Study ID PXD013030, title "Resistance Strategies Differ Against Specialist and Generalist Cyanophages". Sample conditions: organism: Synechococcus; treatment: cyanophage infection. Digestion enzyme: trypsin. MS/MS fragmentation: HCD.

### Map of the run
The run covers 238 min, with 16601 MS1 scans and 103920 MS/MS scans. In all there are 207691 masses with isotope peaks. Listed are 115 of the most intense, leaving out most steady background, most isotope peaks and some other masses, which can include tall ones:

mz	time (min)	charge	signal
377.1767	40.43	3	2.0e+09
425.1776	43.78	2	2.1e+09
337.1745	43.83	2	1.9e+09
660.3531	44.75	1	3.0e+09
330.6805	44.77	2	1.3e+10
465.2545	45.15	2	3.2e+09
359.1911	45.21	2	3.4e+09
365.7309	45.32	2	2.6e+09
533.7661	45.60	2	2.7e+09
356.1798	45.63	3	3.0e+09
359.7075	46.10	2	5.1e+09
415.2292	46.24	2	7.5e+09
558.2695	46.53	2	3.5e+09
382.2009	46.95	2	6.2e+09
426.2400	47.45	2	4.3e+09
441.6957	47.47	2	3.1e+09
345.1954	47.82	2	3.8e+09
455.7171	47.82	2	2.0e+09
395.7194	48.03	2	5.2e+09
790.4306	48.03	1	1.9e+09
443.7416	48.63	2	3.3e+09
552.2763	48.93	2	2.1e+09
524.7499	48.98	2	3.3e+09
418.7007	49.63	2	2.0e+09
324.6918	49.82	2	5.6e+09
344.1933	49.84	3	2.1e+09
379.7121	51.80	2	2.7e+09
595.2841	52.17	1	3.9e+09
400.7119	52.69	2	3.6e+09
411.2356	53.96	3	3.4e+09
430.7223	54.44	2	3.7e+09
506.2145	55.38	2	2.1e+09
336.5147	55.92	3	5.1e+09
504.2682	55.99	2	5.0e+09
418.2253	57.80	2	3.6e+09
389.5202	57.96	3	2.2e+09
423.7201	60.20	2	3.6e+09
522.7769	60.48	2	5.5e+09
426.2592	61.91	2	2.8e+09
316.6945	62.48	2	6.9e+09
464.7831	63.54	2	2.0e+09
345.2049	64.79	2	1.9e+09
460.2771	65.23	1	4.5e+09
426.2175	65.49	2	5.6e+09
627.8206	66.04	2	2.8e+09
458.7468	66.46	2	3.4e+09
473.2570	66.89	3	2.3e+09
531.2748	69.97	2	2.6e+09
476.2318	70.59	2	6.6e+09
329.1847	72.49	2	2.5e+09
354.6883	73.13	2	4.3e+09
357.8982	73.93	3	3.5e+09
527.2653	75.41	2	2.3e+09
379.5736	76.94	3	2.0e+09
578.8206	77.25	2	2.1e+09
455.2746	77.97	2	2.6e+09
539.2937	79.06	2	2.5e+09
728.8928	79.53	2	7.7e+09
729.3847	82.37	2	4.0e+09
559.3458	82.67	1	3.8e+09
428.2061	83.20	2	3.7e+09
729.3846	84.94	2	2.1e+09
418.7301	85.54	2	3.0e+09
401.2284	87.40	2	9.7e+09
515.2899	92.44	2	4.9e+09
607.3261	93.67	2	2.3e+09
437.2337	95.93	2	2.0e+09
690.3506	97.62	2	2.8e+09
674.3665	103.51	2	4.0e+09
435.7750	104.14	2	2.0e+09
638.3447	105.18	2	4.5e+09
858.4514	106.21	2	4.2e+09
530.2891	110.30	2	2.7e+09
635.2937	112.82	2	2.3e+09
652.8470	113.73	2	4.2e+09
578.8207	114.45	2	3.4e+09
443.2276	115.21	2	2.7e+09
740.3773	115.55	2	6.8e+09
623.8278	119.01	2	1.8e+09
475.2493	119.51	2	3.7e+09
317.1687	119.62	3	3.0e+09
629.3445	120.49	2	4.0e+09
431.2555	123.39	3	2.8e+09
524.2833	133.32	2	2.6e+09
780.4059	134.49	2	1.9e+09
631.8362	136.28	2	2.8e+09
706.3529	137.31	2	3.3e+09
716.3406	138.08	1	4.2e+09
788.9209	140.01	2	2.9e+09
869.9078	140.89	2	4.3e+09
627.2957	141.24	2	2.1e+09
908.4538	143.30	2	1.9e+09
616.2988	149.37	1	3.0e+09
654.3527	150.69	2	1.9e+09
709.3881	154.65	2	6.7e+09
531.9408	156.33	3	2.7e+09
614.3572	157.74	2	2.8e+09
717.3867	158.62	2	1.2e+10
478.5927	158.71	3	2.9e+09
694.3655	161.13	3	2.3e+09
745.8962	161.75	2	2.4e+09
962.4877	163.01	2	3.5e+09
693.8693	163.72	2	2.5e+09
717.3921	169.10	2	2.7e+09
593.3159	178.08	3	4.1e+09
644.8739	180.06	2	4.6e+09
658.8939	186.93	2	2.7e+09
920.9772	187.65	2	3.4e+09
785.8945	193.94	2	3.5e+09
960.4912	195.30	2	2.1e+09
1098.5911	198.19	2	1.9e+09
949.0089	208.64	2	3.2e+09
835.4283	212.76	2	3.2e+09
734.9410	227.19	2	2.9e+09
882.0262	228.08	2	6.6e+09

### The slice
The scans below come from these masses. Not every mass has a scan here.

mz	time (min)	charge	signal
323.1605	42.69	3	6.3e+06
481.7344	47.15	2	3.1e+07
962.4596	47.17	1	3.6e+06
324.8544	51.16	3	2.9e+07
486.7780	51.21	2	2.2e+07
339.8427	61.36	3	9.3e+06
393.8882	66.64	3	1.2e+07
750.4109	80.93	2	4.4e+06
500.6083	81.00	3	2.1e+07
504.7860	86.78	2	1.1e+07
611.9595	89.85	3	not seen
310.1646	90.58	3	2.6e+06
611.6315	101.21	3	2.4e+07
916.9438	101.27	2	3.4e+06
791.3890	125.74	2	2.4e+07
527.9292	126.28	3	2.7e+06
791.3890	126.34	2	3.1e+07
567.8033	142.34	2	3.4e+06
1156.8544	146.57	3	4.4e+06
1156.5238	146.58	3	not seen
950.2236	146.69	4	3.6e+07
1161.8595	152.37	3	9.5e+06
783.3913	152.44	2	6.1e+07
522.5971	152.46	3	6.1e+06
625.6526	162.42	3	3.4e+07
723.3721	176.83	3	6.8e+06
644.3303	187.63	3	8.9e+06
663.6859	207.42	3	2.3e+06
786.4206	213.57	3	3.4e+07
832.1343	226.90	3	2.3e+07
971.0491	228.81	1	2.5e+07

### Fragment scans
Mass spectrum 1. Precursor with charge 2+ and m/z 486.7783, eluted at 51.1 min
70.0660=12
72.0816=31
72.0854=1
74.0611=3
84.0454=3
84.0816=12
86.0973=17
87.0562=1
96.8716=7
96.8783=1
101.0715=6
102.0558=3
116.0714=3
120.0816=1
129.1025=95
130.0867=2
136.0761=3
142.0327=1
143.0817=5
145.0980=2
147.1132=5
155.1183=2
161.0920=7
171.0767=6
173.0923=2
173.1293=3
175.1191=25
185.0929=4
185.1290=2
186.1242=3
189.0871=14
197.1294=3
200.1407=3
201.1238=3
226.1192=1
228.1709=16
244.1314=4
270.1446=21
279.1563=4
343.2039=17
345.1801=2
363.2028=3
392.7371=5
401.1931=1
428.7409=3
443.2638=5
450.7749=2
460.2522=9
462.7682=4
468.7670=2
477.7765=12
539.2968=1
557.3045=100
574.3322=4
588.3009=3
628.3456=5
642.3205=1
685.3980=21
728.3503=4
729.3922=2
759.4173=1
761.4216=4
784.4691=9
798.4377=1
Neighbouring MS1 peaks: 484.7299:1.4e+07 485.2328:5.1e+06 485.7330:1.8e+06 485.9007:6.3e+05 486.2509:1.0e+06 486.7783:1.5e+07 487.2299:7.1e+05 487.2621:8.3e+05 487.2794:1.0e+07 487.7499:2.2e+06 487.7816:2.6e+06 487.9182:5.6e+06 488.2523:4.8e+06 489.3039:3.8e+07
Interpretation: STVKPLGDR
Conf.: 99%
Explained peaks: 175.1191 (y1) | 460.2522 (y4) | 557.3045 (y5) | 279.1563 (y5++) | 685.3980 (y6) | 343.2039 (y6++) | 784.4691 (y7) | 392.7371 (y7++) | 443.2638 (y8++) | 189.0871 (b2) | 798.4377 (b8) | 539.2968 (y5-H2O) | 171.0767 (b2-H2O) | 270.1446 (b3-H2O) | 161.0920 (a2) | 477.7765 (precursor-H2O++) | 173.1293 (TV-CO internal) | 201.1238 (TV internal) | 228.1709 (VK internal) | 70.0660 (imm P) | 72.0816 (imm V) | 74.0611 (imm T) | 84.0816 (imm K-NH3) | 86.0973 (imm L/I)

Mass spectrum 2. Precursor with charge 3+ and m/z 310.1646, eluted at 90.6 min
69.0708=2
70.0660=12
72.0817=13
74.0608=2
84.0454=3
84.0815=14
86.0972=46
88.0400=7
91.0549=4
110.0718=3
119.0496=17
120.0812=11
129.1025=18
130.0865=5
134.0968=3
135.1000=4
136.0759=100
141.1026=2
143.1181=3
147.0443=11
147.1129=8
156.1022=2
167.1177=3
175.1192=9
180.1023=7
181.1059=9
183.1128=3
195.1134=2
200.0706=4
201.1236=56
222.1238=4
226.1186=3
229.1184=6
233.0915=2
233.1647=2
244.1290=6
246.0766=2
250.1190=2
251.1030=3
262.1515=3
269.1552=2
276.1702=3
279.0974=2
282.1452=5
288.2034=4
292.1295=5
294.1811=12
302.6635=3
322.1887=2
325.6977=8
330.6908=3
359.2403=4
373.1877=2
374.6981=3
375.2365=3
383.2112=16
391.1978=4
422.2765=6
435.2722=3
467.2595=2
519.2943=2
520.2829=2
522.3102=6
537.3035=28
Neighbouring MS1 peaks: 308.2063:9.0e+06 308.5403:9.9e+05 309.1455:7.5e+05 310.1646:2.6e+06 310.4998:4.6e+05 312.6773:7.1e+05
Interpretation: YDIDKFK
Conf.: 99%
Explained peaks: 147.1129 (y1) | 74.0608 (y1++) | 294.1811 (y2) | 422.2765 (y3) | 537.3035 (y4) | 269.1552 (y4++) | 325.6977 (y5++) | 383.2112 (y6++) | 279.0974 (b2) | 129.1025 (y1-H2O) | 130.0865 (y1-NH3) | 276.1702 (y2-H2O) | 519.2943 (y4-H2O) | 374.6981 (y6-NH3++) | 251.1030 (a2) | 201.1236 (DI-CO internal) | 229.1184 (DI internal) | 244.1290 (DK internal) | 391.1978 (DKF internal) | 84.0815 (imm K-NH3) | 86.0972 (imm L/I) | 88.0400 (imm D) | 120.0812 (imm F) | 136.0759 (imm Y)

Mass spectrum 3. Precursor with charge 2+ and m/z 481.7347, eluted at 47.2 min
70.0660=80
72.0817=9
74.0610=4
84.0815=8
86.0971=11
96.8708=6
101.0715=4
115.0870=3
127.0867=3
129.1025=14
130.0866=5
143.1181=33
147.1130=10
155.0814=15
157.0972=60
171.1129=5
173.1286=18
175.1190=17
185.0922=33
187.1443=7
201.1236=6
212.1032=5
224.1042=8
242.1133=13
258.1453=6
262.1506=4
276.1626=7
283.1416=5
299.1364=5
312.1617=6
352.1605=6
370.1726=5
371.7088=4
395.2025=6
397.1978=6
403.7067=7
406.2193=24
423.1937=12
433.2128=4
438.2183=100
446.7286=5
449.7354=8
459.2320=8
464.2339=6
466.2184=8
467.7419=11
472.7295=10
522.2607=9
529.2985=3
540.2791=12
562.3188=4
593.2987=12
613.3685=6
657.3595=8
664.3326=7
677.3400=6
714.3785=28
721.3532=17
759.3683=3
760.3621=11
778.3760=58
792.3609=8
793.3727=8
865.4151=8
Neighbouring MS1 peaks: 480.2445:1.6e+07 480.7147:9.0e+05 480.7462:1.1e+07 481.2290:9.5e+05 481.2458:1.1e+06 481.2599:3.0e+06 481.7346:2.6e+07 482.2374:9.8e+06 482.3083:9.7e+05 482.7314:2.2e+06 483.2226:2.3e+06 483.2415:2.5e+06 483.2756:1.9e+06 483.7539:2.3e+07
Interpretation: SPGGAAVM[Oxidation]EK
Conf.: 99%
Explained peaks: 147.1130 (y1) | 423.1937 (y3) | 522.2607 (y4) | 593.2987 (y5) | 664.3326 (y6) | 721.3532 (y7) | 778.3760 (y8) | 438.2183 (y9++) | 185.0922 (b2) | 242.1133 (b3) | 299.1364 (b4) | 370.1726 (b5) | 540.2791 (b7) | 129.1025 (y1-H2O) | 130.0866 (y1-NH3) | 258.1453 (y2-H2O) | 529.2985 (y5-CH4SO) | 657.3595 (y7-CH4SO) | 714.3785 (y8-CH4SO) | 760.3621 (y8-H2O) | 406.2193 (y9-CH4SO++) | 224.1042 (b3-H2O) | 352.1605 (b5-H2O) | 157.0972 (a2) | 449.7354 (precursor-CH4SO++) | 472.7295 (precursor-H2O++) | 127.0867 (PG-CO internal) | 143.1181 (AV-CO internal) | 155.0814 (PG internal) | 171.1129 (AV internal) | 212.1032 (PGG internal) | 283.1416 (PGGA internal) | 70.0660 (imm P) | 72.0817 (imm V) | 84.0815 (imm K-NH3)

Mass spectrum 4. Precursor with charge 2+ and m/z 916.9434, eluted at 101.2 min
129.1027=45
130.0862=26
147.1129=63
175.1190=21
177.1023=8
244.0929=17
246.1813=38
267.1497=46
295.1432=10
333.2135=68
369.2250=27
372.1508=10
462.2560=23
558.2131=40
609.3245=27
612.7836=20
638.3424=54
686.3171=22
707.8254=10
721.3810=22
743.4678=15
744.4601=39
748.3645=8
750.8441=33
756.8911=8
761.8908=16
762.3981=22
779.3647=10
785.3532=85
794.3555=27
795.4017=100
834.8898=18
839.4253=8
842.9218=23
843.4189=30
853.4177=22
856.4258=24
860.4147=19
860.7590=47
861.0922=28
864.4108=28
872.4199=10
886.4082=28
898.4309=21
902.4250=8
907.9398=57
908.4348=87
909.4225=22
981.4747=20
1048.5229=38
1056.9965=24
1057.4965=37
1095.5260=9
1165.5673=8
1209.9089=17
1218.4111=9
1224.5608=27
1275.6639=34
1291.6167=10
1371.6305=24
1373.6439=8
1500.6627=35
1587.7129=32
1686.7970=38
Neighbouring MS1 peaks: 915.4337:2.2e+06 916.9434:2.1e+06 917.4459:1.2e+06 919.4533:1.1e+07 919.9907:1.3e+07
Interpretation: AGDQADARPVNEFESVK
Conf.: 99%
Explained peaks: 147.1129 (y1) | 246.1813 (y2) | 333.2135 (y3) | 462.2560 (y4) | 609.3245 (y5) | 1048.5229 (y9) | 1275.6639 (y11) | 638.3424 (y11++) | 795.4017 (y14++) | 244.0929 (b3) | 372.1508 (b4) | 558.2131 (b6) | 785.3532 (b8) | 981.4747 (b10) | 1095.5260 (b11) | 1224.5608 (b12) | 612.7836 (b12++) | 1371.6305 (b13) | 686.3171 (b13++) | 1500.6627 (b14) | 750.8441 (b14++) | 1587.7129 (b15) | 794.3555 (b15++) | 129.1027 (y1-H2O) | 130.0862 (y1-NH3) | 872.4199 (y16-H2O++) | 834.8898 (b16-H2O++) | 907.9398 (precursor-H2O++) | 908.4348 (precursor-NH3++)

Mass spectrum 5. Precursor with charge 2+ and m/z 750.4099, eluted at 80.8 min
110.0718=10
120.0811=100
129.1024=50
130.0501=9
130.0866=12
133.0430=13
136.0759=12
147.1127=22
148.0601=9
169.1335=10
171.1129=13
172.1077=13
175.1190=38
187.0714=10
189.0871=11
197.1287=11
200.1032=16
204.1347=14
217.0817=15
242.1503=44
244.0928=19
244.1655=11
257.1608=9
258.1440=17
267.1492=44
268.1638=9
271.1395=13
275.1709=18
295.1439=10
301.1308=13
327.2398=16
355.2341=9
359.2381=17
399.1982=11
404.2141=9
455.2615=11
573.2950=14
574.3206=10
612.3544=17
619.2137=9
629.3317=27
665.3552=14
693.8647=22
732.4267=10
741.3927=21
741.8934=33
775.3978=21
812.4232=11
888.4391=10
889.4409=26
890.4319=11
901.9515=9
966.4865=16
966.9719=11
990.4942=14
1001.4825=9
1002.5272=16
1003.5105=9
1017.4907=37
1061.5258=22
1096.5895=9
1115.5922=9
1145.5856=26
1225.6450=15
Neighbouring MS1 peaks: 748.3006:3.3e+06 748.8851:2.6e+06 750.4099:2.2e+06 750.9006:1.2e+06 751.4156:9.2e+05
Interpretation: IGALKEDQAGLEQK
Conf.: 99%
Explained peaks: 147.1127 (y1) | 275.1709 (y2) | 404.2141 (y3) | 574.3206 (y5) | 888.4391 (y8) | 1017.4907 (y9) | 1145.5856 (y10) | 573.2950 (y10++) | 665.3552 (y12++) | 693.8647 (y13++) | 171.1129 (b2) | 242.1503 (b3) | 355.2341 (b4) | 1096.5895 (b11) | 1225.6450 (b12) | 129.1024 (y1-H2O) | 130.0866 (y1-NH3) | 257.1608 (y2-H2O) | 258.1440 (y2-NH3) | 966.4865 (b10-NH3) | 327.2398 (a4) | 741.8934 (precursor-NH3++)

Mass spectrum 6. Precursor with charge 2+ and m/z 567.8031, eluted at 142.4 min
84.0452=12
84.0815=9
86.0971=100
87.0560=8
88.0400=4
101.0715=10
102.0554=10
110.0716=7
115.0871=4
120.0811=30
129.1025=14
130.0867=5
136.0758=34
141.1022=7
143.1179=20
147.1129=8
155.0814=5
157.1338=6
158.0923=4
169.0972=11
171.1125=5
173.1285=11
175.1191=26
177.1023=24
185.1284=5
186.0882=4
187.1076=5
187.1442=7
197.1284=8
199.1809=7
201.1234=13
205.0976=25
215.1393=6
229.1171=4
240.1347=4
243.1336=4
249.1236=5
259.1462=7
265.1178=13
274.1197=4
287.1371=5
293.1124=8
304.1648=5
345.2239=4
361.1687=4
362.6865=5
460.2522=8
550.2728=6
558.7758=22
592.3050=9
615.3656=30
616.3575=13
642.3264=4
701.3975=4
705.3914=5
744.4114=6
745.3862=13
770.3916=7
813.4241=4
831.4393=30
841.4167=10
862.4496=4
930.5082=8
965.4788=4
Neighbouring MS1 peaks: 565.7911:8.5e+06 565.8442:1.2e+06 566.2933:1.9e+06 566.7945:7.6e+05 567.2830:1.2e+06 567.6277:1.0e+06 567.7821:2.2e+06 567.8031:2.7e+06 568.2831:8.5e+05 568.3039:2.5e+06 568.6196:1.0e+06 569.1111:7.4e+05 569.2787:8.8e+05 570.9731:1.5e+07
Interpretation: GFVSEPLMVR
Conf.: 99%
Explained peaks: 175.1191 (y1) | 615.3656 (y5) | 744.4114 (y6) | 831.4393 (y7) | 930.5082 (y8) | 205.0976 (b2) | 304.1648 (b3) | 158.0923 (y1-NH3) | 813.4241 (y7-H2O) | 177.1023 (a2) | 169.0972 (VS-H2O internal) | 187.1076 (VS internal) | 84.0452 (imm E-H2O) | 86.0971 (imm L/I) | 102.0554 (imm E) | 120.0811 (imm F)

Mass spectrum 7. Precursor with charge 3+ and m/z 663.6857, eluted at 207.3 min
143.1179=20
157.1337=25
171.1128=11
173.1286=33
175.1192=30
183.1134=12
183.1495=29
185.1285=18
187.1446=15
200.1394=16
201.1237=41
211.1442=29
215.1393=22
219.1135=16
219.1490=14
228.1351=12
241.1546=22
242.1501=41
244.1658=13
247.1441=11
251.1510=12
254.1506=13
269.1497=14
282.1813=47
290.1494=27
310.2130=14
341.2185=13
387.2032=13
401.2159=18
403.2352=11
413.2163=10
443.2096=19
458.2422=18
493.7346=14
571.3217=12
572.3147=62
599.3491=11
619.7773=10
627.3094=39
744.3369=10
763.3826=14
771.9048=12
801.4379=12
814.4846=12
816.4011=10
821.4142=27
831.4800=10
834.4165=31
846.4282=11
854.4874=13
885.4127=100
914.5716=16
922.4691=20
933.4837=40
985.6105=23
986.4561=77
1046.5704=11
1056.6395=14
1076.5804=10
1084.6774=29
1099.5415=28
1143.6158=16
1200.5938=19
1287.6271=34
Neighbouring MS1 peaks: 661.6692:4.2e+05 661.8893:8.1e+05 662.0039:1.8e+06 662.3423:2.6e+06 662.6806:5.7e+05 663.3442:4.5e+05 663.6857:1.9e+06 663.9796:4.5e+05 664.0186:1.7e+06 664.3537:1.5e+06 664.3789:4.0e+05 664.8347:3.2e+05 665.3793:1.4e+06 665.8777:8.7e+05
Interpretation: LSVFAALSTITPLM[Oxidation]DHEK
Conf.: 90%
Explained peaks: 413.2163 (y3) | 885.4127 (y7) | 443.2096 (y7++) | 986.4561 (y8) | 493.7346 (y8++) | 1099.5415 (y9) | 1200.5938 (y10) | 1287.6271 (y11) | 771.9048 (y14++) | 201.1237 (b2) | 821.4142 (y7-CH4SO) | 922.4691 (y8-CH4SO) | 763.3826 (y14-NH3++) | 183.1134 (b2-H2O) | 282.1813 (b3-H2O) | 571.3217 (b6-H2O) | 173.1286 (a2) | 290.1494 (FAA internal) | 403.2352 (FAAL internal)

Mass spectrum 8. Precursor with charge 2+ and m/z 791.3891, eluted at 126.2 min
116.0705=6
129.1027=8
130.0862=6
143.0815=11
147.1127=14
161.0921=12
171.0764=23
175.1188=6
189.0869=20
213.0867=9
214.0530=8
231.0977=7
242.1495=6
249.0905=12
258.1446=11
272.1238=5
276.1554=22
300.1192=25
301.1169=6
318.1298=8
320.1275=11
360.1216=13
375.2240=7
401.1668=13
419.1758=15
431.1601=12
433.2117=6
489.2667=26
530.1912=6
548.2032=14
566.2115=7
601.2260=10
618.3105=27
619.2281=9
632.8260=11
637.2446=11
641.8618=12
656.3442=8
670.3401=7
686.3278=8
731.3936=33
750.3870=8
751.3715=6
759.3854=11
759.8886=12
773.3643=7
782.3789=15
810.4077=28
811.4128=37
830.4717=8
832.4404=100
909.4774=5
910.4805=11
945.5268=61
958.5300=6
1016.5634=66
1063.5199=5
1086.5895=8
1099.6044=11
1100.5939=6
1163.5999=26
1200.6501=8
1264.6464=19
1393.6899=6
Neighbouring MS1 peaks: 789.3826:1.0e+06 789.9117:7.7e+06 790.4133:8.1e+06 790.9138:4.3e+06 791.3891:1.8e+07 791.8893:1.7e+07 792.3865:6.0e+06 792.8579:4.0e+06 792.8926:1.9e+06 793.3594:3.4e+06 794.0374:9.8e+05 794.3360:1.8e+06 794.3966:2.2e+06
Interpretation: STETM[Oxidation]ALTLENVEK
Conf.: 99%
Explained peaks: 147.1127 (y1) | 276.1554 (y2) | 375.2240 (y3) | 489.2667 (y4) | 618.3105 (y5) | 731.3936 (y6) | 832.4404 (y7) | 945.5268 (y8) | 1016.5634 (y9) | 1163.5999 (y10) | 1264.6464 (y11) | 632.8260 (y11++) | 1393.6899 (y12) | 189.0869 (b2) | 318.1298 (b3) | 419.1758 (b4) | 566.2115 (b5) | 637.2446 (b6) | 129.1027 (y1-H2O) | 130.0862 (y1-NH3) | 258.1446 (y2-H2O) | 1099.6044 (y10-CH4SO) | 1200.6501 (y11-CH4SO) | 171.0764 (b2-H2O) | 300.1192 (b3-H2O) | 401.1668 (b4-H2O) | 548.2032 (b5-H2O) | 161.0921 (a2) | 759.3854 (precursor-CH4SO++) | 782.3789 (precursor-H2O++) | 213.0867 (TE-H2O internal) | 231.0977 (TE internal) | 249.0905 (TM[Oxidation] internal) | 320.1275 (TM[Oxidation]A internal) | 433.2117 (TM[Oxidation]AL internal) | 759.8886 (precursor-CH4SO++ isotope)

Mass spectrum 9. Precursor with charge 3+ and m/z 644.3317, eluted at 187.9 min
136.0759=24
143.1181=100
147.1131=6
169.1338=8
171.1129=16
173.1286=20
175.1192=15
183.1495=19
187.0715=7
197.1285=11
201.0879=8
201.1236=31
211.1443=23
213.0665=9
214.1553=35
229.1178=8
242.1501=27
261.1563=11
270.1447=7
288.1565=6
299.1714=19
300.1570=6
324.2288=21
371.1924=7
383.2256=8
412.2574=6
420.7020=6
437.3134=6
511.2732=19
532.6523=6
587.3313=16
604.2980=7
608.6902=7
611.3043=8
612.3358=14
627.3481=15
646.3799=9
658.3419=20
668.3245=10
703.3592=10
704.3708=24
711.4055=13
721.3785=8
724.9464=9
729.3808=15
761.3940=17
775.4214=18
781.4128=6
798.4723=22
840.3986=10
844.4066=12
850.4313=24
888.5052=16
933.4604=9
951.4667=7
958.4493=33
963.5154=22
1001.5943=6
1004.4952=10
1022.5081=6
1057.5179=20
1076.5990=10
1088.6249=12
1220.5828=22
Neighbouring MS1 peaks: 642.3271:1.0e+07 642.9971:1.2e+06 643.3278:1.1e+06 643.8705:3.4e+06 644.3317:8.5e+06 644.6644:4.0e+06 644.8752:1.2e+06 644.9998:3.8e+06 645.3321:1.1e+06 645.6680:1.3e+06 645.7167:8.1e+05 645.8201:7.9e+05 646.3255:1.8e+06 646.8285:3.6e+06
Interpretation: [Carbamidomethyl]-LAGLAEVYVNDAFGAAHR
Conf.: 90%
Explained peaks: 175.1192 (y1) | 511.2732 (y5) | 658.3419 (y6) | 729.3808 (y7) | 844.4066 (y8) | 958.4493 (y9) | 1057.5179 (y10) | 1220.5828 (y11) | 171.1129 (b1) | 242.1501 (b2) | 299.1714 (b3) | 412.2574 (b4) | 612.3358 (b6) | 711.4055 (b7) | 143.1181 (a1) | 214.1553 (a2) | 187.0715 (DA internal) | 201.0879 (AE internal) | 201.1236 (EV-CO internal) | 229.1178 (EV internal) | 300.1570 (AEV internal) | 371.1924 (GLAE internal) | 136.0759 (imm Y)

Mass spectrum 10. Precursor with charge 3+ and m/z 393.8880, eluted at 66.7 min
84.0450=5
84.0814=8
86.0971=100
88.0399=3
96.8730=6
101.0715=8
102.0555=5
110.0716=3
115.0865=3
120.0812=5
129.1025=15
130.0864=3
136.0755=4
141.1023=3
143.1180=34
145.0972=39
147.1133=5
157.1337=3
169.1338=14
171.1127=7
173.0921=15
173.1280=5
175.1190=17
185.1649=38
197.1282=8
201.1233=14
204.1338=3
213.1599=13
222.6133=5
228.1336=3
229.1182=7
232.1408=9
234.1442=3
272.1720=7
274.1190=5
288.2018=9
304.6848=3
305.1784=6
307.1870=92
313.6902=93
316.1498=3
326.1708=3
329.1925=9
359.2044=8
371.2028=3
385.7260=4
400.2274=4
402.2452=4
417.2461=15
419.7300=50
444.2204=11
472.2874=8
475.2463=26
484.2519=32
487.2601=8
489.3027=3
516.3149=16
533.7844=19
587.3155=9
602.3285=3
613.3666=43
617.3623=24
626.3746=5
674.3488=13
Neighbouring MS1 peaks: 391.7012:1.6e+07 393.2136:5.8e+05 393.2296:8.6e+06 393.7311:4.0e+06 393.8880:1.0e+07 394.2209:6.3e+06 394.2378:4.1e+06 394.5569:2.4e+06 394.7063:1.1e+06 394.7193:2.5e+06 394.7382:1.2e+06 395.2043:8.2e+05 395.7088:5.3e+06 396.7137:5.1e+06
Interpretation: LVEPDPTRPR
Conf.: 99%
Explained peaks: 175.1190 (y1) | 272.1720 (y2) | 626.3746 (y5) | 313.6902 (y5++) | 371.2028 (y6++) | 419.7300 (y7++) | 484.2519 (y8++) | 533.7844 (y9++) | 213.1599 (b2) | 304.6848 (y5-H2O++) | 305.1784 (y5-NH3++) | 475.2463 (y8-H2O++) | 185.1649 (a2) | 201.1233 (VE-CO internal) | 229.1182 (VE internal) | 326.1708 (VEP internal) | 84.0450 (imm E-H2O) | 86.0971 (imm L/I) | 88.0399 (imm D) | 102.0555 (imm E)

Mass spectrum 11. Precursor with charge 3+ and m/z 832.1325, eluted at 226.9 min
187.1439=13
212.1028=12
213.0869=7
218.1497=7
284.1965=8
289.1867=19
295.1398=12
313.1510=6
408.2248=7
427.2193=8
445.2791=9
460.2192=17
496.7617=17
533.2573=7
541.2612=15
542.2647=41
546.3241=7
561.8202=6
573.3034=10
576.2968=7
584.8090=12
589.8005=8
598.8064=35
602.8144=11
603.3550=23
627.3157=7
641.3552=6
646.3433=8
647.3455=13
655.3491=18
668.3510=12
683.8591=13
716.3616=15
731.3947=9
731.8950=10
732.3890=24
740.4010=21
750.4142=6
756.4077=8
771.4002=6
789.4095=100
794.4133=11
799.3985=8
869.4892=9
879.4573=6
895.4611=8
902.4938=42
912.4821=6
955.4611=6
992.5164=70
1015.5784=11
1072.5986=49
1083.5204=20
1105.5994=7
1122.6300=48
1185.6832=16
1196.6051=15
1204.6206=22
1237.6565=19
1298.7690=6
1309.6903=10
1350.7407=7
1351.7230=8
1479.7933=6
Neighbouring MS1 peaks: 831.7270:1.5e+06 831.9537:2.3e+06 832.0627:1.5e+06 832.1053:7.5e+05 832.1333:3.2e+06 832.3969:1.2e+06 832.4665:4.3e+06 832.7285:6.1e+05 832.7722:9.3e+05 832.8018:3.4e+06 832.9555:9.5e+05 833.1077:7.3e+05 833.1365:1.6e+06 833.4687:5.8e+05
Interpretation: LGHNFVGTEQILLGLIGEGTGVAAK
Conf.: 99%
Explained peaks: 218.1497 (y2) | 289.1867 (y3) | 445.2791 (y5) | 546.3241 (y6) | 732.3890 (y8) | 789.4095 (y9) | 902.4938 (y10) | 1015.5784 (y11) | 1072.5986 (y12) | 1185.6832 (y13) | 1298.7690 (y14) | 668.3510 (b6) | 955.4611 (b9) | 1083.5204 (b10) | 542.2647 (b10++) | 1196.6051 (b11) | 598.8064 (b11++) | 1309.6903 (b12) | 655.3491 (b12++) | 1479.7933 (b14) | 740.4010 (b14++) | 771.4002 (y9-H2O) | 533.2573 (b10-H2O++) | 589.8005 (b11-H2O++) | 646.3433 (b12-H2O++) | 731.3947 (b14-H2O++) | 731.8950 (b14-NH3++) | 284.1965 (LLG internal)

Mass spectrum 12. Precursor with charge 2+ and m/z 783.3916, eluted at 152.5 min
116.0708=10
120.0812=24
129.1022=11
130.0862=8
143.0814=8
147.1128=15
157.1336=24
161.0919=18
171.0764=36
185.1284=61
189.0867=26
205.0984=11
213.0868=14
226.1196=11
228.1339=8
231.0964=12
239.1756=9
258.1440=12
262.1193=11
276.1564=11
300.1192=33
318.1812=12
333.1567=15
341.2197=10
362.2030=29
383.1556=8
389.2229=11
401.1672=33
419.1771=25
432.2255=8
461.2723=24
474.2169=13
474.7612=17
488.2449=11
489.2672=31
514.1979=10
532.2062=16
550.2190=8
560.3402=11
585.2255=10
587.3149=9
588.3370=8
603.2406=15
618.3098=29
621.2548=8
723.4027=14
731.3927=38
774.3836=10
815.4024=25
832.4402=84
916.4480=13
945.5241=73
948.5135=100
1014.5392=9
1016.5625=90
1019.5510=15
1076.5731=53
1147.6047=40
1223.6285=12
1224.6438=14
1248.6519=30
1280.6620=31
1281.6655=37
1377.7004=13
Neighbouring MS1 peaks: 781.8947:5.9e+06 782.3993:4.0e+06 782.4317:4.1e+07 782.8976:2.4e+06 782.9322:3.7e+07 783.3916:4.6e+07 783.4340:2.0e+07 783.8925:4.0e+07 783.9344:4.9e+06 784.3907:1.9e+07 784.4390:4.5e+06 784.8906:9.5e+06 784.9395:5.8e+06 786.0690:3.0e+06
Compared with scan 8, the neutral mass is about 15.99 Da lighter. The peaks in common include scan 8's y1, y2, y4, y5, y6, y7, y8 and y9. Moved by the same mass: scan 8's b5 to 550.2190, b6 to 621.2548, y10 to 1147.6047, y11 to 1248.6519, y12 to 1377.7004.
Interpretation: STETMALTLENVEK
Conf.: 99%
Explained peaks: 147.1128 (y1) | 276.1564 (y2) | 489.2672 (y4) | 618.3098 (y5) | 731.3927 (y6) | 832.4402 (y7) | 945.5241 (y8) | 1016.5625 (y9) | 1147.6047 (y10) | 1248.6519 (y11) | 1377.7004 (y12) | 189.0867 (b2) | 419.1771 (b4) | 550.2190 (b5) | 621.2548 (b6) | 129.1022 (y1-H2O) | 130.0862 (y1-NH3) | 258.1440 (y2-H2O) | 171.0764 (b2-H2O) | 300.1192 (b3-H2O) | 401.1672 (b4-H2O) | 532.2062 (b5-H2O) | 603.2406 (b6-H2O) | 161.0919 (a2) | 774.3836 (precursor-H2O++) | 213.0868 (TE-H2O internal) | 231.0964 (TE internal)
Likely interfering peptide: LAVGFGAPQYVVSQK, charge 2, m/z 782.43; its peaks: 185.1284 (b2) | 341.2197 (b4) | 362.2030 (y3) | 461.2723 (y4) | 560.3402 (y5) | 723.4027 (y6) | 948.5135 (y8) | 1019.5510 (y9) | 1076.5731 (y10) | 1280.6620 (y12)

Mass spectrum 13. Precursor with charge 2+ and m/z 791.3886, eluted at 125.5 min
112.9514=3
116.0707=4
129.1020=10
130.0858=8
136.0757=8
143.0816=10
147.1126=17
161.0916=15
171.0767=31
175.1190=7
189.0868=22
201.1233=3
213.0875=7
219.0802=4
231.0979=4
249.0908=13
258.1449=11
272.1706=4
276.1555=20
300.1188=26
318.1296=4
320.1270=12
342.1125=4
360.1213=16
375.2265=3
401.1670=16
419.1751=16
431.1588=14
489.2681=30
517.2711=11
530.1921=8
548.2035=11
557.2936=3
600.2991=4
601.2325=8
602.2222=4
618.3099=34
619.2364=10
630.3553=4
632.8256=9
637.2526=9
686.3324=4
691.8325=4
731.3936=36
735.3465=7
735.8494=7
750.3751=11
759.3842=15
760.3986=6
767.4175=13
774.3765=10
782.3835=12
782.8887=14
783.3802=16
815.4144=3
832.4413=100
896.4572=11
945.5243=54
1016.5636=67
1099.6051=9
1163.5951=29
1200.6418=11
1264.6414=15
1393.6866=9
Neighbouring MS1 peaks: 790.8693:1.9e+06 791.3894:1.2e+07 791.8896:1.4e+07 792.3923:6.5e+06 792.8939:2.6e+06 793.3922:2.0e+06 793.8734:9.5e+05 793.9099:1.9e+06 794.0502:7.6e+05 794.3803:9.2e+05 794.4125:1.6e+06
The same precursor as scan 8. Recurring here: that scan's y6, y7, y8, y9, y10, y11, y11++ and y12.
Interpretation: STETM[Oxidation]ALTLENVEK
Conf.: 99%
Explained peaks: 147.1126 (y1) | 276.1555 (y2) | 375.2265 (y3) | 489.2681 (y4) | 618.3099 (y5) | 731.3936 (y6) | 832.4413 (y7) | 945.5243 (y8) | 1016.5636 (y9) | 1163.5951 (y10) | 1264.6414 (y11) | 632.8256 (y11++) | 1393.6866 (y12) | 189.0868 (b2) | 318.1296 (b3) | 419.1751 (b4) | 637.2526 (b6) | 129.1020 (y1-H2O) | 130.0858 (y1-NH3) | 258.1449 (y2-H2O) | 600.2991 (y5-H2O) | 815.4144 (y7-NH3) | 1099.6051 (y10-CH4SO) | 1200.6418 (y11-CH4SO) | 171.0767 (b2-H2O) | 300.1188 (b3-H2O) | 401.1670 (b4-H2O) | 548.2035 (b5-H2O) | 619.2364 (b6-H2O) | 686.3324 (b7-CH4SO) | 161.0916 (a2) | 759.3842 (precursor-CH4SO++) | 782.3835 (precursor-H2O++) | 213.0875 (TE-H2O internal) | 219.0802 (M[Oxidation]A internal) | 231.0979 (TE internal) | 249.0908 (TM[Oxidation] internal) | 320.1270 (TM[Oxidation]A internal) | 782.8887 (precursor-H2O++ isotope)

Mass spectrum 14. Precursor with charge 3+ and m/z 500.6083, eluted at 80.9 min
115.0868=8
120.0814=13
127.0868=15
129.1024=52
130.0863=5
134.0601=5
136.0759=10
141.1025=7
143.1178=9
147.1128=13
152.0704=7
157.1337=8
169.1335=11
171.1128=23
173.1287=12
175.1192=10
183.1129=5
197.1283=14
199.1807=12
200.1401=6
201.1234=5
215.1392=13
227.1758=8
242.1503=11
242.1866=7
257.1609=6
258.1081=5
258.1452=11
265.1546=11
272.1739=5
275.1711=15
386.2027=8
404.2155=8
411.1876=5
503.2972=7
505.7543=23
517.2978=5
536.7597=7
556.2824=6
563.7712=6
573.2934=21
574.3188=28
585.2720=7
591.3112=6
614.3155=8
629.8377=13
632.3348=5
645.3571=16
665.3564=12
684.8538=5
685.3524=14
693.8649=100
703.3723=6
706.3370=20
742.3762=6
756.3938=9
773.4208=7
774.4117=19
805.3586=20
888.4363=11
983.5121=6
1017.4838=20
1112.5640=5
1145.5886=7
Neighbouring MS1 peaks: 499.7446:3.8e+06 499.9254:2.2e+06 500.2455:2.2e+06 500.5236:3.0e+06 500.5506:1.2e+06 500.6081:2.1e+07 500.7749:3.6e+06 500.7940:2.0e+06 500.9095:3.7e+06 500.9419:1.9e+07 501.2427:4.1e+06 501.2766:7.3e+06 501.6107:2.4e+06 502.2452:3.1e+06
The same neutral mass as scan 5, in a different charge state and at about the same time. The peaks in common include that scan's y3, y5, y8, y9, y10, y10++, y12++ and y13++.
Interpretation: IGALKEDQAGLEQK
Conf.: 99%
Explained peaks: 147.1128 (y1) | 275.1711 (y2) | 404.2155 (y3) | 517.2978 (y4) | 574.3188 (y5) | 645.3571 (y6) | 773.4208 (y7) | 888.4363 (y8) | 1017.4838 (y9) | 1145.5886 (y10) | 573.2934 (y10++) | 629.8377 (y11++) | 665.3564 (y12++) | 693.8649 (y13++) | 171.1128 (b2) | 242.1503 (b3) | 983.5121 (b10) | 129.1024 (y1-H2O) | 130.0863 (y1-NH3) | 257.1609 (y2-H2O) | 258.1452 (y2-NH3) | 386.2027 (y3-H2O) | 756.3938 (y7-NH3) | 684.8538 (y13-H2O++) | 685.3524 (y13-NH3++) | 143.1178 (a2) | 242.1866 (LK internal) | 258.1081 (EQ internal)

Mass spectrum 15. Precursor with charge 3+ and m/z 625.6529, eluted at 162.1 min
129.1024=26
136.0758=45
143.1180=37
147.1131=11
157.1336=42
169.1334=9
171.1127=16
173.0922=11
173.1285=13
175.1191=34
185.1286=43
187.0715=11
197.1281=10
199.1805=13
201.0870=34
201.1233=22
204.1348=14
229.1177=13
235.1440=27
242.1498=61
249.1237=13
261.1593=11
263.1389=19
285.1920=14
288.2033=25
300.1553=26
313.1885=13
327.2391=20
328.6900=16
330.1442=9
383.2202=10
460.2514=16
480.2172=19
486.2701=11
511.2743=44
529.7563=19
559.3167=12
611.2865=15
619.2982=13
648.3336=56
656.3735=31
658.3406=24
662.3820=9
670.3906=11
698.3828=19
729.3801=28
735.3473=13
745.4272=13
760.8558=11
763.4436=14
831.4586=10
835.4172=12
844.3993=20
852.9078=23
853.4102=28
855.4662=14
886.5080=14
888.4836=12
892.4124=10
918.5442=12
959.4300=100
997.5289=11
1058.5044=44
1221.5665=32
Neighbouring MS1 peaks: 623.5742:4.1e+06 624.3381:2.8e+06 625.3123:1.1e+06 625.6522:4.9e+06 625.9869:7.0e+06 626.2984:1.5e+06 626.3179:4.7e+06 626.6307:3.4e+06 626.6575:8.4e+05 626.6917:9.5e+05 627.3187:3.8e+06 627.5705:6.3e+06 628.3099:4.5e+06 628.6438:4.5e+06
Relative to scan 9, this peptide measures about 56.04 Da lighter. Recurring here: that scan's y1, y5, y6, y7 and y8.
Interpretation: LAGLAEVYVN[Deamidated]DAFGAAHR
Conf.: 99%
Explained peaks: 175.1191 (y1) | 383.2202 (y3) | 511.2743 (y5) | 658.3406 (y6) | 729.3801 (y7) | 844.3993 (y8) | 959.4300 (y9) | 480.2172 (y9++) | 1058.5044 (y10) | 529.7563 (y10++) | 1221.5665 (y11) | 611.2865 (y11++) | 760.8558 (y14++) | 185.1286 (b2) | 242.1498 (b3) | 157.1336 (a2) | 143.1180 (GL-CO internal) | 171.1127 (GL internal) | 173.0922 (AE-CO internal) | 187.0715 (DA internal) | 201.0870 (AE internal) | 201.1233 (EV-CO internal) | 229.1177 (EV internal) | 235.1440 (VY-CO internal) | 263.1389 (VY internal) | 300.1553 (AEV internal) | 313.1885 (AGLA internal) | 136.0758 (imm Y)

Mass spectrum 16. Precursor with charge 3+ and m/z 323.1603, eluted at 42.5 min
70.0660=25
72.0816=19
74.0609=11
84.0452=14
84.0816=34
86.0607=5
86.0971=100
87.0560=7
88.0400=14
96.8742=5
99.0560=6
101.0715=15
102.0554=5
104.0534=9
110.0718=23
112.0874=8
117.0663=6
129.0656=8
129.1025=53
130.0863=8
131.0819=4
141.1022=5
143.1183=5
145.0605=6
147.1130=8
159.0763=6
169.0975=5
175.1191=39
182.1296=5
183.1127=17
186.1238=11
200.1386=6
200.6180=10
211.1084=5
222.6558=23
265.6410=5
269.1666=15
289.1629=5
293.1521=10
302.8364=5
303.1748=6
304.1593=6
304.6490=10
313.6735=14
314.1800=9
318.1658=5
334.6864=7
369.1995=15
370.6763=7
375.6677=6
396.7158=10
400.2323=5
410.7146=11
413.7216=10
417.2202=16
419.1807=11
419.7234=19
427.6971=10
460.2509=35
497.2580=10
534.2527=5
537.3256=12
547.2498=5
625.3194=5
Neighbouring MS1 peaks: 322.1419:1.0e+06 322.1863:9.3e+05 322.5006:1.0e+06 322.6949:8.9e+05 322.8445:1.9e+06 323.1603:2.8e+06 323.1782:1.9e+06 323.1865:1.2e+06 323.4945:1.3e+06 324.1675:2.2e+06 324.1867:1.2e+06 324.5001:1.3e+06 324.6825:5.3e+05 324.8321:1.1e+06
Interpretation: LNDQQGHR
Conf.: 90%
Explained peaks: 175.1191 (y1) | 369.1995 (y3) | 497.2580 (y4) | 625.3194 (y5) | 370.6763 (y6++) | 427.6971 (y7++) | 304.6490 (y5-NH3++) | 419.1807 (y7-NH3++) | 211.1084 (b2-NH3) | 200.1386 (a2) | 84.0452 (imm Q-NH3) | 86.0971 (imm L/I) | 87.0560 (imm N) | 88.0400 (imm D) | 101.0715 (imm Q) | 110.0718 (imm H) | 112.0874 (imm R-NH3)

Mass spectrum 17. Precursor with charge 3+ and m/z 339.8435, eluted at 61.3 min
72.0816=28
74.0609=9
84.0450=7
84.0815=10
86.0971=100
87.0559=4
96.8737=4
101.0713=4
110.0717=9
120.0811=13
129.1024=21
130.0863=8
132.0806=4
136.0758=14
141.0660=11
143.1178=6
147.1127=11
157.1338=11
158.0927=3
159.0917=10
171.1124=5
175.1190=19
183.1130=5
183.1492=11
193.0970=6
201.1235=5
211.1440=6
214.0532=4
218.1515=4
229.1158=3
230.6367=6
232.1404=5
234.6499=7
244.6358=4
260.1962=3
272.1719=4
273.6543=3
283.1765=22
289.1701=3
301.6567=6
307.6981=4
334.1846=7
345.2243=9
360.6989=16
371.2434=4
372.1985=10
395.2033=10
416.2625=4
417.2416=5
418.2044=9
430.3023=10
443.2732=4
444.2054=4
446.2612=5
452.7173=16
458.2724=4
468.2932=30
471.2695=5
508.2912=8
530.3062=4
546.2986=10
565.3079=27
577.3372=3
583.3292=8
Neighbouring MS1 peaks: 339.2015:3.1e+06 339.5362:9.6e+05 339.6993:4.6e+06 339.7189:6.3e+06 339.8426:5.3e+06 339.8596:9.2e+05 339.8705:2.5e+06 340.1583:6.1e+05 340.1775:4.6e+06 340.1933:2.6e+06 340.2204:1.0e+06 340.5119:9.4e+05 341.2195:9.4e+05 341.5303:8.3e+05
Interpretation: LDGWKQDR
Conf.: 95%
Explained peaks: 175.1190 (y1) | 418.2044 (y3) | 546.2986 (y4) | 273.6543 (y4++) | 395.2033 (y6++) | 452.7173 (y7++) | 229.1158 (b2) | 158.0927 (y1-NH3) | 444.2054 (y7-NH3++) | 201.1235 (a2) | 84.0450 (imm Q-NH3) | 84.0815 (imm K-NH3) | 86.0971 (imm L/I) | 101.0713 (imm Q) | 159.0917 (imm W)

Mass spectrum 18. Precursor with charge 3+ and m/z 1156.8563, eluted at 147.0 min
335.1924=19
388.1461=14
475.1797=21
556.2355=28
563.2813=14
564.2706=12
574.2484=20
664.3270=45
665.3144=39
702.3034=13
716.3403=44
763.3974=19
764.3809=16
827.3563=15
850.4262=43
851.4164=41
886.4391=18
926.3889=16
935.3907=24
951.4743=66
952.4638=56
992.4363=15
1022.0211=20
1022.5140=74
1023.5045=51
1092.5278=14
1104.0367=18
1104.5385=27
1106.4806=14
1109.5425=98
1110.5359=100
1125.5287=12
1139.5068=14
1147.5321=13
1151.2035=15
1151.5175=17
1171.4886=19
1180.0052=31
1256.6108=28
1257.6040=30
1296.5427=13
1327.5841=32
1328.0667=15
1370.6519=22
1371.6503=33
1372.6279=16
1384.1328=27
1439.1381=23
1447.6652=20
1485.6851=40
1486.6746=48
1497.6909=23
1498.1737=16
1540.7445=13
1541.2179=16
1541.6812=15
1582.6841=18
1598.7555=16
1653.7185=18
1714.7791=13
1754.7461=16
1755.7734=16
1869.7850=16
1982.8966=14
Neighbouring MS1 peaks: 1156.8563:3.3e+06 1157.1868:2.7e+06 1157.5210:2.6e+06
Interpretation: DTGNSVQLEDRHTDATDIDN[Deamidated]FSATSITNNSTK
Conf.: 50%
Other possibilities: DTGNSVQLEDRHTDATDIDNFSATSITNN[Deamidated]STK (prob. 20%); DTGNSVQLEDRHTDATDIDNFSATSITN[Deamidated]NSTK (prob. 5%)
Explained peaks (first sequence): 335.1924 (y3) | 563.2813 (y5) | 664.3270 (y6) | 1327.5841 (y24++) | 1384.1328 (y25++) | 1497.6909 (y27++) | 1541.2179 (y28++) | 388.1461 (b4) | 475.1797 (b5) | 574.2484 (b6) | 702.3034 (b7) | 1439.1381 (y26-H2O++) | 556.2355 (b6-H2O)

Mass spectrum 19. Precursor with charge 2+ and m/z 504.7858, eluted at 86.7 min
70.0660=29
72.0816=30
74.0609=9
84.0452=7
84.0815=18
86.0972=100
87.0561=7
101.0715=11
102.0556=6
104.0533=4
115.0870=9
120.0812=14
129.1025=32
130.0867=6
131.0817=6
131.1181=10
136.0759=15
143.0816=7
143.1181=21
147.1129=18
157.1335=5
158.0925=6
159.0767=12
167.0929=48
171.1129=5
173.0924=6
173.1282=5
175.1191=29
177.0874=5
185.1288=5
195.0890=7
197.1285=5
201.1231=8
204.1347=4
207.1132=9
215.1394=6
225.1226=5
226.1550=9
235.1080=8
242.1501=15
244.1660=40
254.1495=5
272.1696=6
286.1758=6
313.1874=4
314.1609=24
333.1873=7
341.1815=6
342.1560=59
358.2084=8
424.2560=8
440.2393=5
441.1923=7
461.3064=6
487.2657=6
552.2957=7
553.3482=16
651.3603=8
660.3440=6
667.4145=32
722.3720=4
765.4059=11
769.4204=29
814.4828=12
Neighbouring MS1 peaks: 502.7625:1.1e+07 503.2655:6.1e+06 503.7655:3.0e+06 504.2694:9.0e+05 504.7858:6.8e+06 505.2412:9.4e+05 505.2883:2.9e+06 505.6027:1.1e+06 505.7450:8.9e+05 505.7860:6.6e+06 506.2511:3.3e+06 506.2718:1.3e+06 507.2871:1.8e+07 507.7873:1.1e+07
Interpretation: H[Carbamidomethyl]FPLVNPK
Conf.: 50%
Other possibilities: [Carbamidomethyl]-HFPLVNPK (prob. 40%)
Explained peaks (first sequence): 147.1129 (y1) | 244.1660 (y2) | 358.2084 (y3) | 667.4145 (y6) | 814.4828 (y7) | 342.1560 (b2) | 552.2957 (b4) | 651.3603 (b5) | 765.4059 (b6) | 129.1025 (y1-H2O) | 130.0867 (y1-NH3) | 226.1550 (y2-H2O) | 341.1815 (y3-NH3) | 167.0929 (a1) | 314.1609 (a2) | 424.2560 (PLVN internal) | 70.0660 (imm P) | 72.0816 (imm V) | 84.0815 (imm K-NH3) | 86.0972 (imm L/I) | 87.0561 (imm N) | 120.0812 (imm F)

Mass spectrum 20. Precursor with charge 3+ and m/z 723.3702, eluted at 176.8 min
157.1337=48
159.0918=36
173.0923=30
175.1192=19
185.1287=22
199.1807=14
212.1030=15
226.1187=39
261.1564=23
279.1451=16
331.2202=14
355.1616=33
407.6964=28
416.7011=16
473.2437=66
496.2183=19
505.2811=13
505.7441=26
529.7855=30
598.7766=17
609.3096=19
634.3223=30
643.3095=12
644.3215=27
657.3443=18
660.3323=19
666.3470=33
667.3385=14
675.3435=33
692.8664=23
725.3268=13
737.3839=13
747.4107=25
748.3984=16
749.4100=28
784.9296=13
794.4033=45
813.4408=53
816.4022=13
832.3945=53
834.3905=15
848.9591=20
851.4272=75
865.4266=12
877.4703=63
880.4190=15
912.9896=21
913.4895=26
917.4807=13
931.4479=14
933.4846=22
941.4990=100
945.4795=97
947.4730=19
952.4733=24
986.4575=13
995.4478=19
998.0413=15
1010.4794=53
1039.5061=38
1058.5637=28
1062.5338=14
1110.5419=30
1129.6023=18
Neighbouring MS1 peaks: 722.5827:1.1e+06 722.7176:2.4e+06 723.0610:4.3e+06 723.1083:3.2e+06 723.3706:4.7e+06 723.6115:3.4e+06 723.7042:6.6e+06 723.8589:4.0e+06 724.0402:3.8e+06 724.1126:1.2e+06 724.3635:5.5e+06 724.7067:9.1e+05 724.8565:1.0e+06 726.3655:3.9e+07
Interpretation: DRSQPTFLIASTGGAGSDFLK
Conf.: 90%
Explained peaks: 666.3470 (y6) | 737.3839 (y7) | 794.4033 (y8) | 851.4272 (y9) | 952.4733 (y10) | 1039.5061 (y11) | 1110.5419 (y12) | 832.3945 (b7) | 416.7011 (b7++) | 945.4795 (b8) | 473.2437 (b8++) | 1058.5637 (b9) | 529.7855 (b9++) | 1129.6023 (b10) | 407.6964 (b7-H2O++) | 917.4807 (a8)

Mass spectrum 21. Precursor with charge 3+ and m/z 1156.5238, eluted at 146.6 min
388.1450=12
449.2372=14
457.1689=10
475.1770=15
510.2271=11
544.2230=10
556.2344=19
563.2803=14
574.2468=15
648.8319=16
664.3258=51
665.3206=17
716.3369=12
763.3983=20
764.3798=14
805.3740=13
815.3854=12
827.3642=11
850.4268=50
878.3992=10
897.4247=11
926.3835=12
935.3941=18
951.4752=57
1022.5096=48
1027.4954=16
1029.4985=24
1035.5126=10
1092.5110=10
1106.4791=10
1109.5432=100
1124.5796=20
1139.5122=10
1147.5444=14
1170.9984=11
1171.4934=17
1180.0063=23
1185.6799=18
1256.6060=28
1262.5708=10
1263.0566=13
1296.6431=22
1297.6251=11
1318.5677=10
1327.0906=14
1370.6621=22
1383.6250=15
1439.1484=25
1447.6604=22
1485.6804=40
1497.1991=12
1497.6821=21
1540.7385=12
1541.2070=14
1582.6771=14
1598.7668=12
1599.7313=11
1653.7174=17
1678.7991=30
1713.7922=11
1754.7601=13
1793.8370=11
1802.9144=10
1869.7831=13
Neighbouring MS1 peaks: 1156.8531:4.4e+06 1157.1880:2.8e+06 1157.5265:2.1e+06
Interpretation: DTGNSVQLEDRHTDATDIDNFSATSITNNSTK
Conf.: 90%
Explained peaks: 449.2372 (y4) | 563.2803 (y5) | 664.3258 (y6) | 1262.5708 (y23++) | 1327.0906 (y24++) | 1383.6250 (y25++) | 1447.6604 (y26++) | 1497.1991 (y27++) | 1540.7385 (y28++) | 388.1450 (b4) | 475.1770 (b5) | 574.2468 (b6) | 815.3854 (b8) | 1318.5677 (y24-NH3++) | 1439.1484 (y26-NH3++) | 457.1689 (b5-H2O) | 556.2344 (b6-H2O)

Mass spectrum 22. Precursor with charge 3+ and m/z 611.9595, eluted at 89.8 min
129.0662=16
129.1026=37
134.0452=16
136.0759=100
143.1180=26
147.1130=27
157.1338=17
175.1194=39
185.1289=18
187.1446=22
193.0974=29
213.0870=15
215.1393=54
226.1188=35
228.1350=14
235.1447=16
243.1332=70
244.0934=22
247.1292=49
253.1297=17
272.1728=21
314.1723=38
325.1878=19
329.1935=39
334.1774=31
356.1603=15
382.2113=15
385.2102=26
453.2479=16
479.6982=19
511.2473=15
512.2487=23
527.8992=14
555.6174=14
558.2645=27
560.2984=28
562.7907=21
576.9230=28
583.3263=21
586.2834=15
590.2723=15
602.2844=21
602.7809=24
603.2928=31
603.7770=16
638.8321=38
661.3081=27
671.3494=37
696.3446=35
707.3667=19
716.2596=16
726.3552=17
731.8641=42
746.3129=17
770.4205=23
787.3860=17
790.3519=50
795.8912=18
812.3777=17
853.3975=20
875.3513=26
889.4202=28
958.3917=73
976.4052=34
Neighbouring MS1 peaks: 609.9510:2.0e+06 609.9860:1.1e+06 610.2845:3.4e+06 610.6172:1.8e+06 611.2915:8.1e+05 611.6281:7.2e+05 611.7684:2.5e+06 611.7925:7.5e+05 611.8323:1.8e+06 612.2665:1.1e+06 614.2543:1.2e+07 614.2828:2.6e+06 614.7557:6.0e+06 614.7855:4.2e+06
Relative to scan 4, this peptide measures about 0.98 Da heavier. Shared peaks include scan 4's b3 and y1. Moved by the same mass, divided by the ion's charge: scan 4's y11++ to 638.8321, y14++ to 795.8912.
Interpretation: AGDQADARPVN[Deamidated]EFESVK
Conf.: 85%
Explained peaks: 147.1130 (y1) | 853.3975 (y7) | 638.8321 (y11++) | 696.3446 (y12++) | 731.8641 (y13++) | 795.8912 (y14++) | 129.0662 (b2) | 244.0934 (b3) | 129.1026 (y1-H2O) | 787.3860 (y14-NH3++)

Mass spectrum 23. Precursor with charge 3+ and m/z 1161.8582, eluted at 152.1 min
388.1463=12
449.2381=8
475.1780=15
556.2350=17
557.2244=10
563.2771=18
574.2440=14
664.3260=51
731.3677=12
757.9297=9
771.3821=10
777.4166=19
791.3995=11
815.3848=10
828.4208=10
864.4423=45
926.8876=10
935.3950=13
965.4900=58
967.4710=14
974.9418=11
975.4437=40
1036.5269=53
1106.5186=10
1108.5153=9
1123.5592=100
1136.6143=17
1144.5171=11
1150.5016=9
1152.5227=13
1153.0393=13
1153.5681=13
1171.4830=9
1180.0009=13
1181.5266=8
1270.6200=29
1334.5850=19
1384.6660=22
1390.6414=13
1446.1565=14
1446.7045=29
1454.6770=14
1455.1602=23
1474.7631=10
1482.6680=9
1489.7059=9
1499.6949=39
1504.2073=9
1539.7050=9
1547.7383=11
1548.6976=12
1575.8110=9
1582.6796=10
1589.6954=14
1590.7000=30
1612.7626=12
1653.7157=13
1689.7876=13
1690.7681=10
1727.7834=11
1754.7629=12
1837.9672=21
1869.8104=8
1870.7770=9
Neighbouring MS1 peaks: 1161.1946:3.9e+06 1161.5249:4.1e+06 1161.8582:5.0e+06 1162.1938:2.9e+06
Relative to scan 21, this peptide measures about 16.00 Da heavier. The peaks in common include scan 21's b4, b5, b6, b8, y4, y5 and y6.
Interpretation: DTGNSVQLEDRH[Oxidation]TDATDIDNFSATSITNNSTK
Conf.: 65%
Explained peaks: 449.2381 (y4) | 563.2771 (y5) | 664.3260 (y6) | 777.4166 (y7) | 864.4423 (y8) | 965.4900 (y9) | 1036.5269 (y10) | 1123.5592 (y11) | 1270.6200 (y12) | 1384.6660 (y13) | 1499.6949 (y14) | 1612.7626 (y15) | 388.1463 (b4) | 475.1780 (b5) | 574.2440 (b6) | 815.3848 (b8) | 1482.6680 (y14-NH3) | 1539.7050 (y28-H2O++) | 556.2350 (b6-H2O) | 557.2244 (b6-NH3)

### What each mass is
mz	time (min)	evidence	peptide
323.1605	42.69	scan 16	LNDQQGHR
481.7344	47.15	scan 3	SPGGAAVM[Oxidation]EK
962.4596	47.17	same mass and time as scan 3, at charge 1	SPGGAAVM[Oxidation]EK
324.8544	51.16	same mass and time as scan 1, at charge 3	STVKPLGDR
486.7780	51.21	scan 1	STVKPLGDR
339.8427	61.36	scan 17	LDGWKQDR
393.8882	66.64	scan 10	LVEPDPTRPR
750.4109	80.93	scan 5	IGALKEDQAGLEQK
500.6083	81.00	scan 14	IGALKEDQAGLEQK
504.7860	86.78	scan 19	H[Carbamidomethyl]FPLVNPK (site uncertain)
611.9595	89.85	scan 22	AGDQADARPVN[Deamidated]EFESVK
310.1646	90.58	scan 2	YDIDKFK
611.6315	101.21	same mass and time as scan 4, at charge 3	AGDQADARPVNEFESVK
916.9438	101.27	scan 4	AGDQADARPVNEFESVK
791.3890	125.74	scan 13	STETM[Oxidation]ALTLENVEK
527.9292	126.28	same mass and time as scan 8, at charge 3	STETM[Oxidation]ALTLENVEK
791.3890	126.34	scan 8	STETM[Oxidation]ALTLENVEK
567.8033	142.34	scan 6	GFVSEPLMVR
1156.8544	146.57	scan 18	DTGNSVQLEDRHTDATDIDN[Deamidated]FSATSITNNSTK (only a guess)
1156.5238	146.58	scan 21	DTGNSVQLEDRHTDATDIDNFSATSITNNSTK
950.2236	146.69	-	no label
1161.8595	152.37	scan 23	DTGNSVQLEDRH[Oxidation]TDATDIDNFSATSITNNSTK (uncertain)
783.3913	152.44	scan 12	STETMALTLENVEK
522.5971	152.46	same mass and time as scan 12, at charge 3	STETMALTLENVEK
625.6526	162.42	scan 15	LAGLAEVYVN[Deamidated]DAFGAAHR
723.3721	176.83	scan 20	DRSQPTFLIASTGGAGSDFLK
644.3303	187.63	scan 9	[Carbamidomethyl]-LAGLAEVYVNDAFGAAHR
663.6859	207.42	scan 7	LSVFAALSTITPLM[Oxidation]DHEK
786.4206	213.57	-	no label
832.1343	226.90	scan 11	LGHNFVGTEQILLGLIGEGTGVAAK
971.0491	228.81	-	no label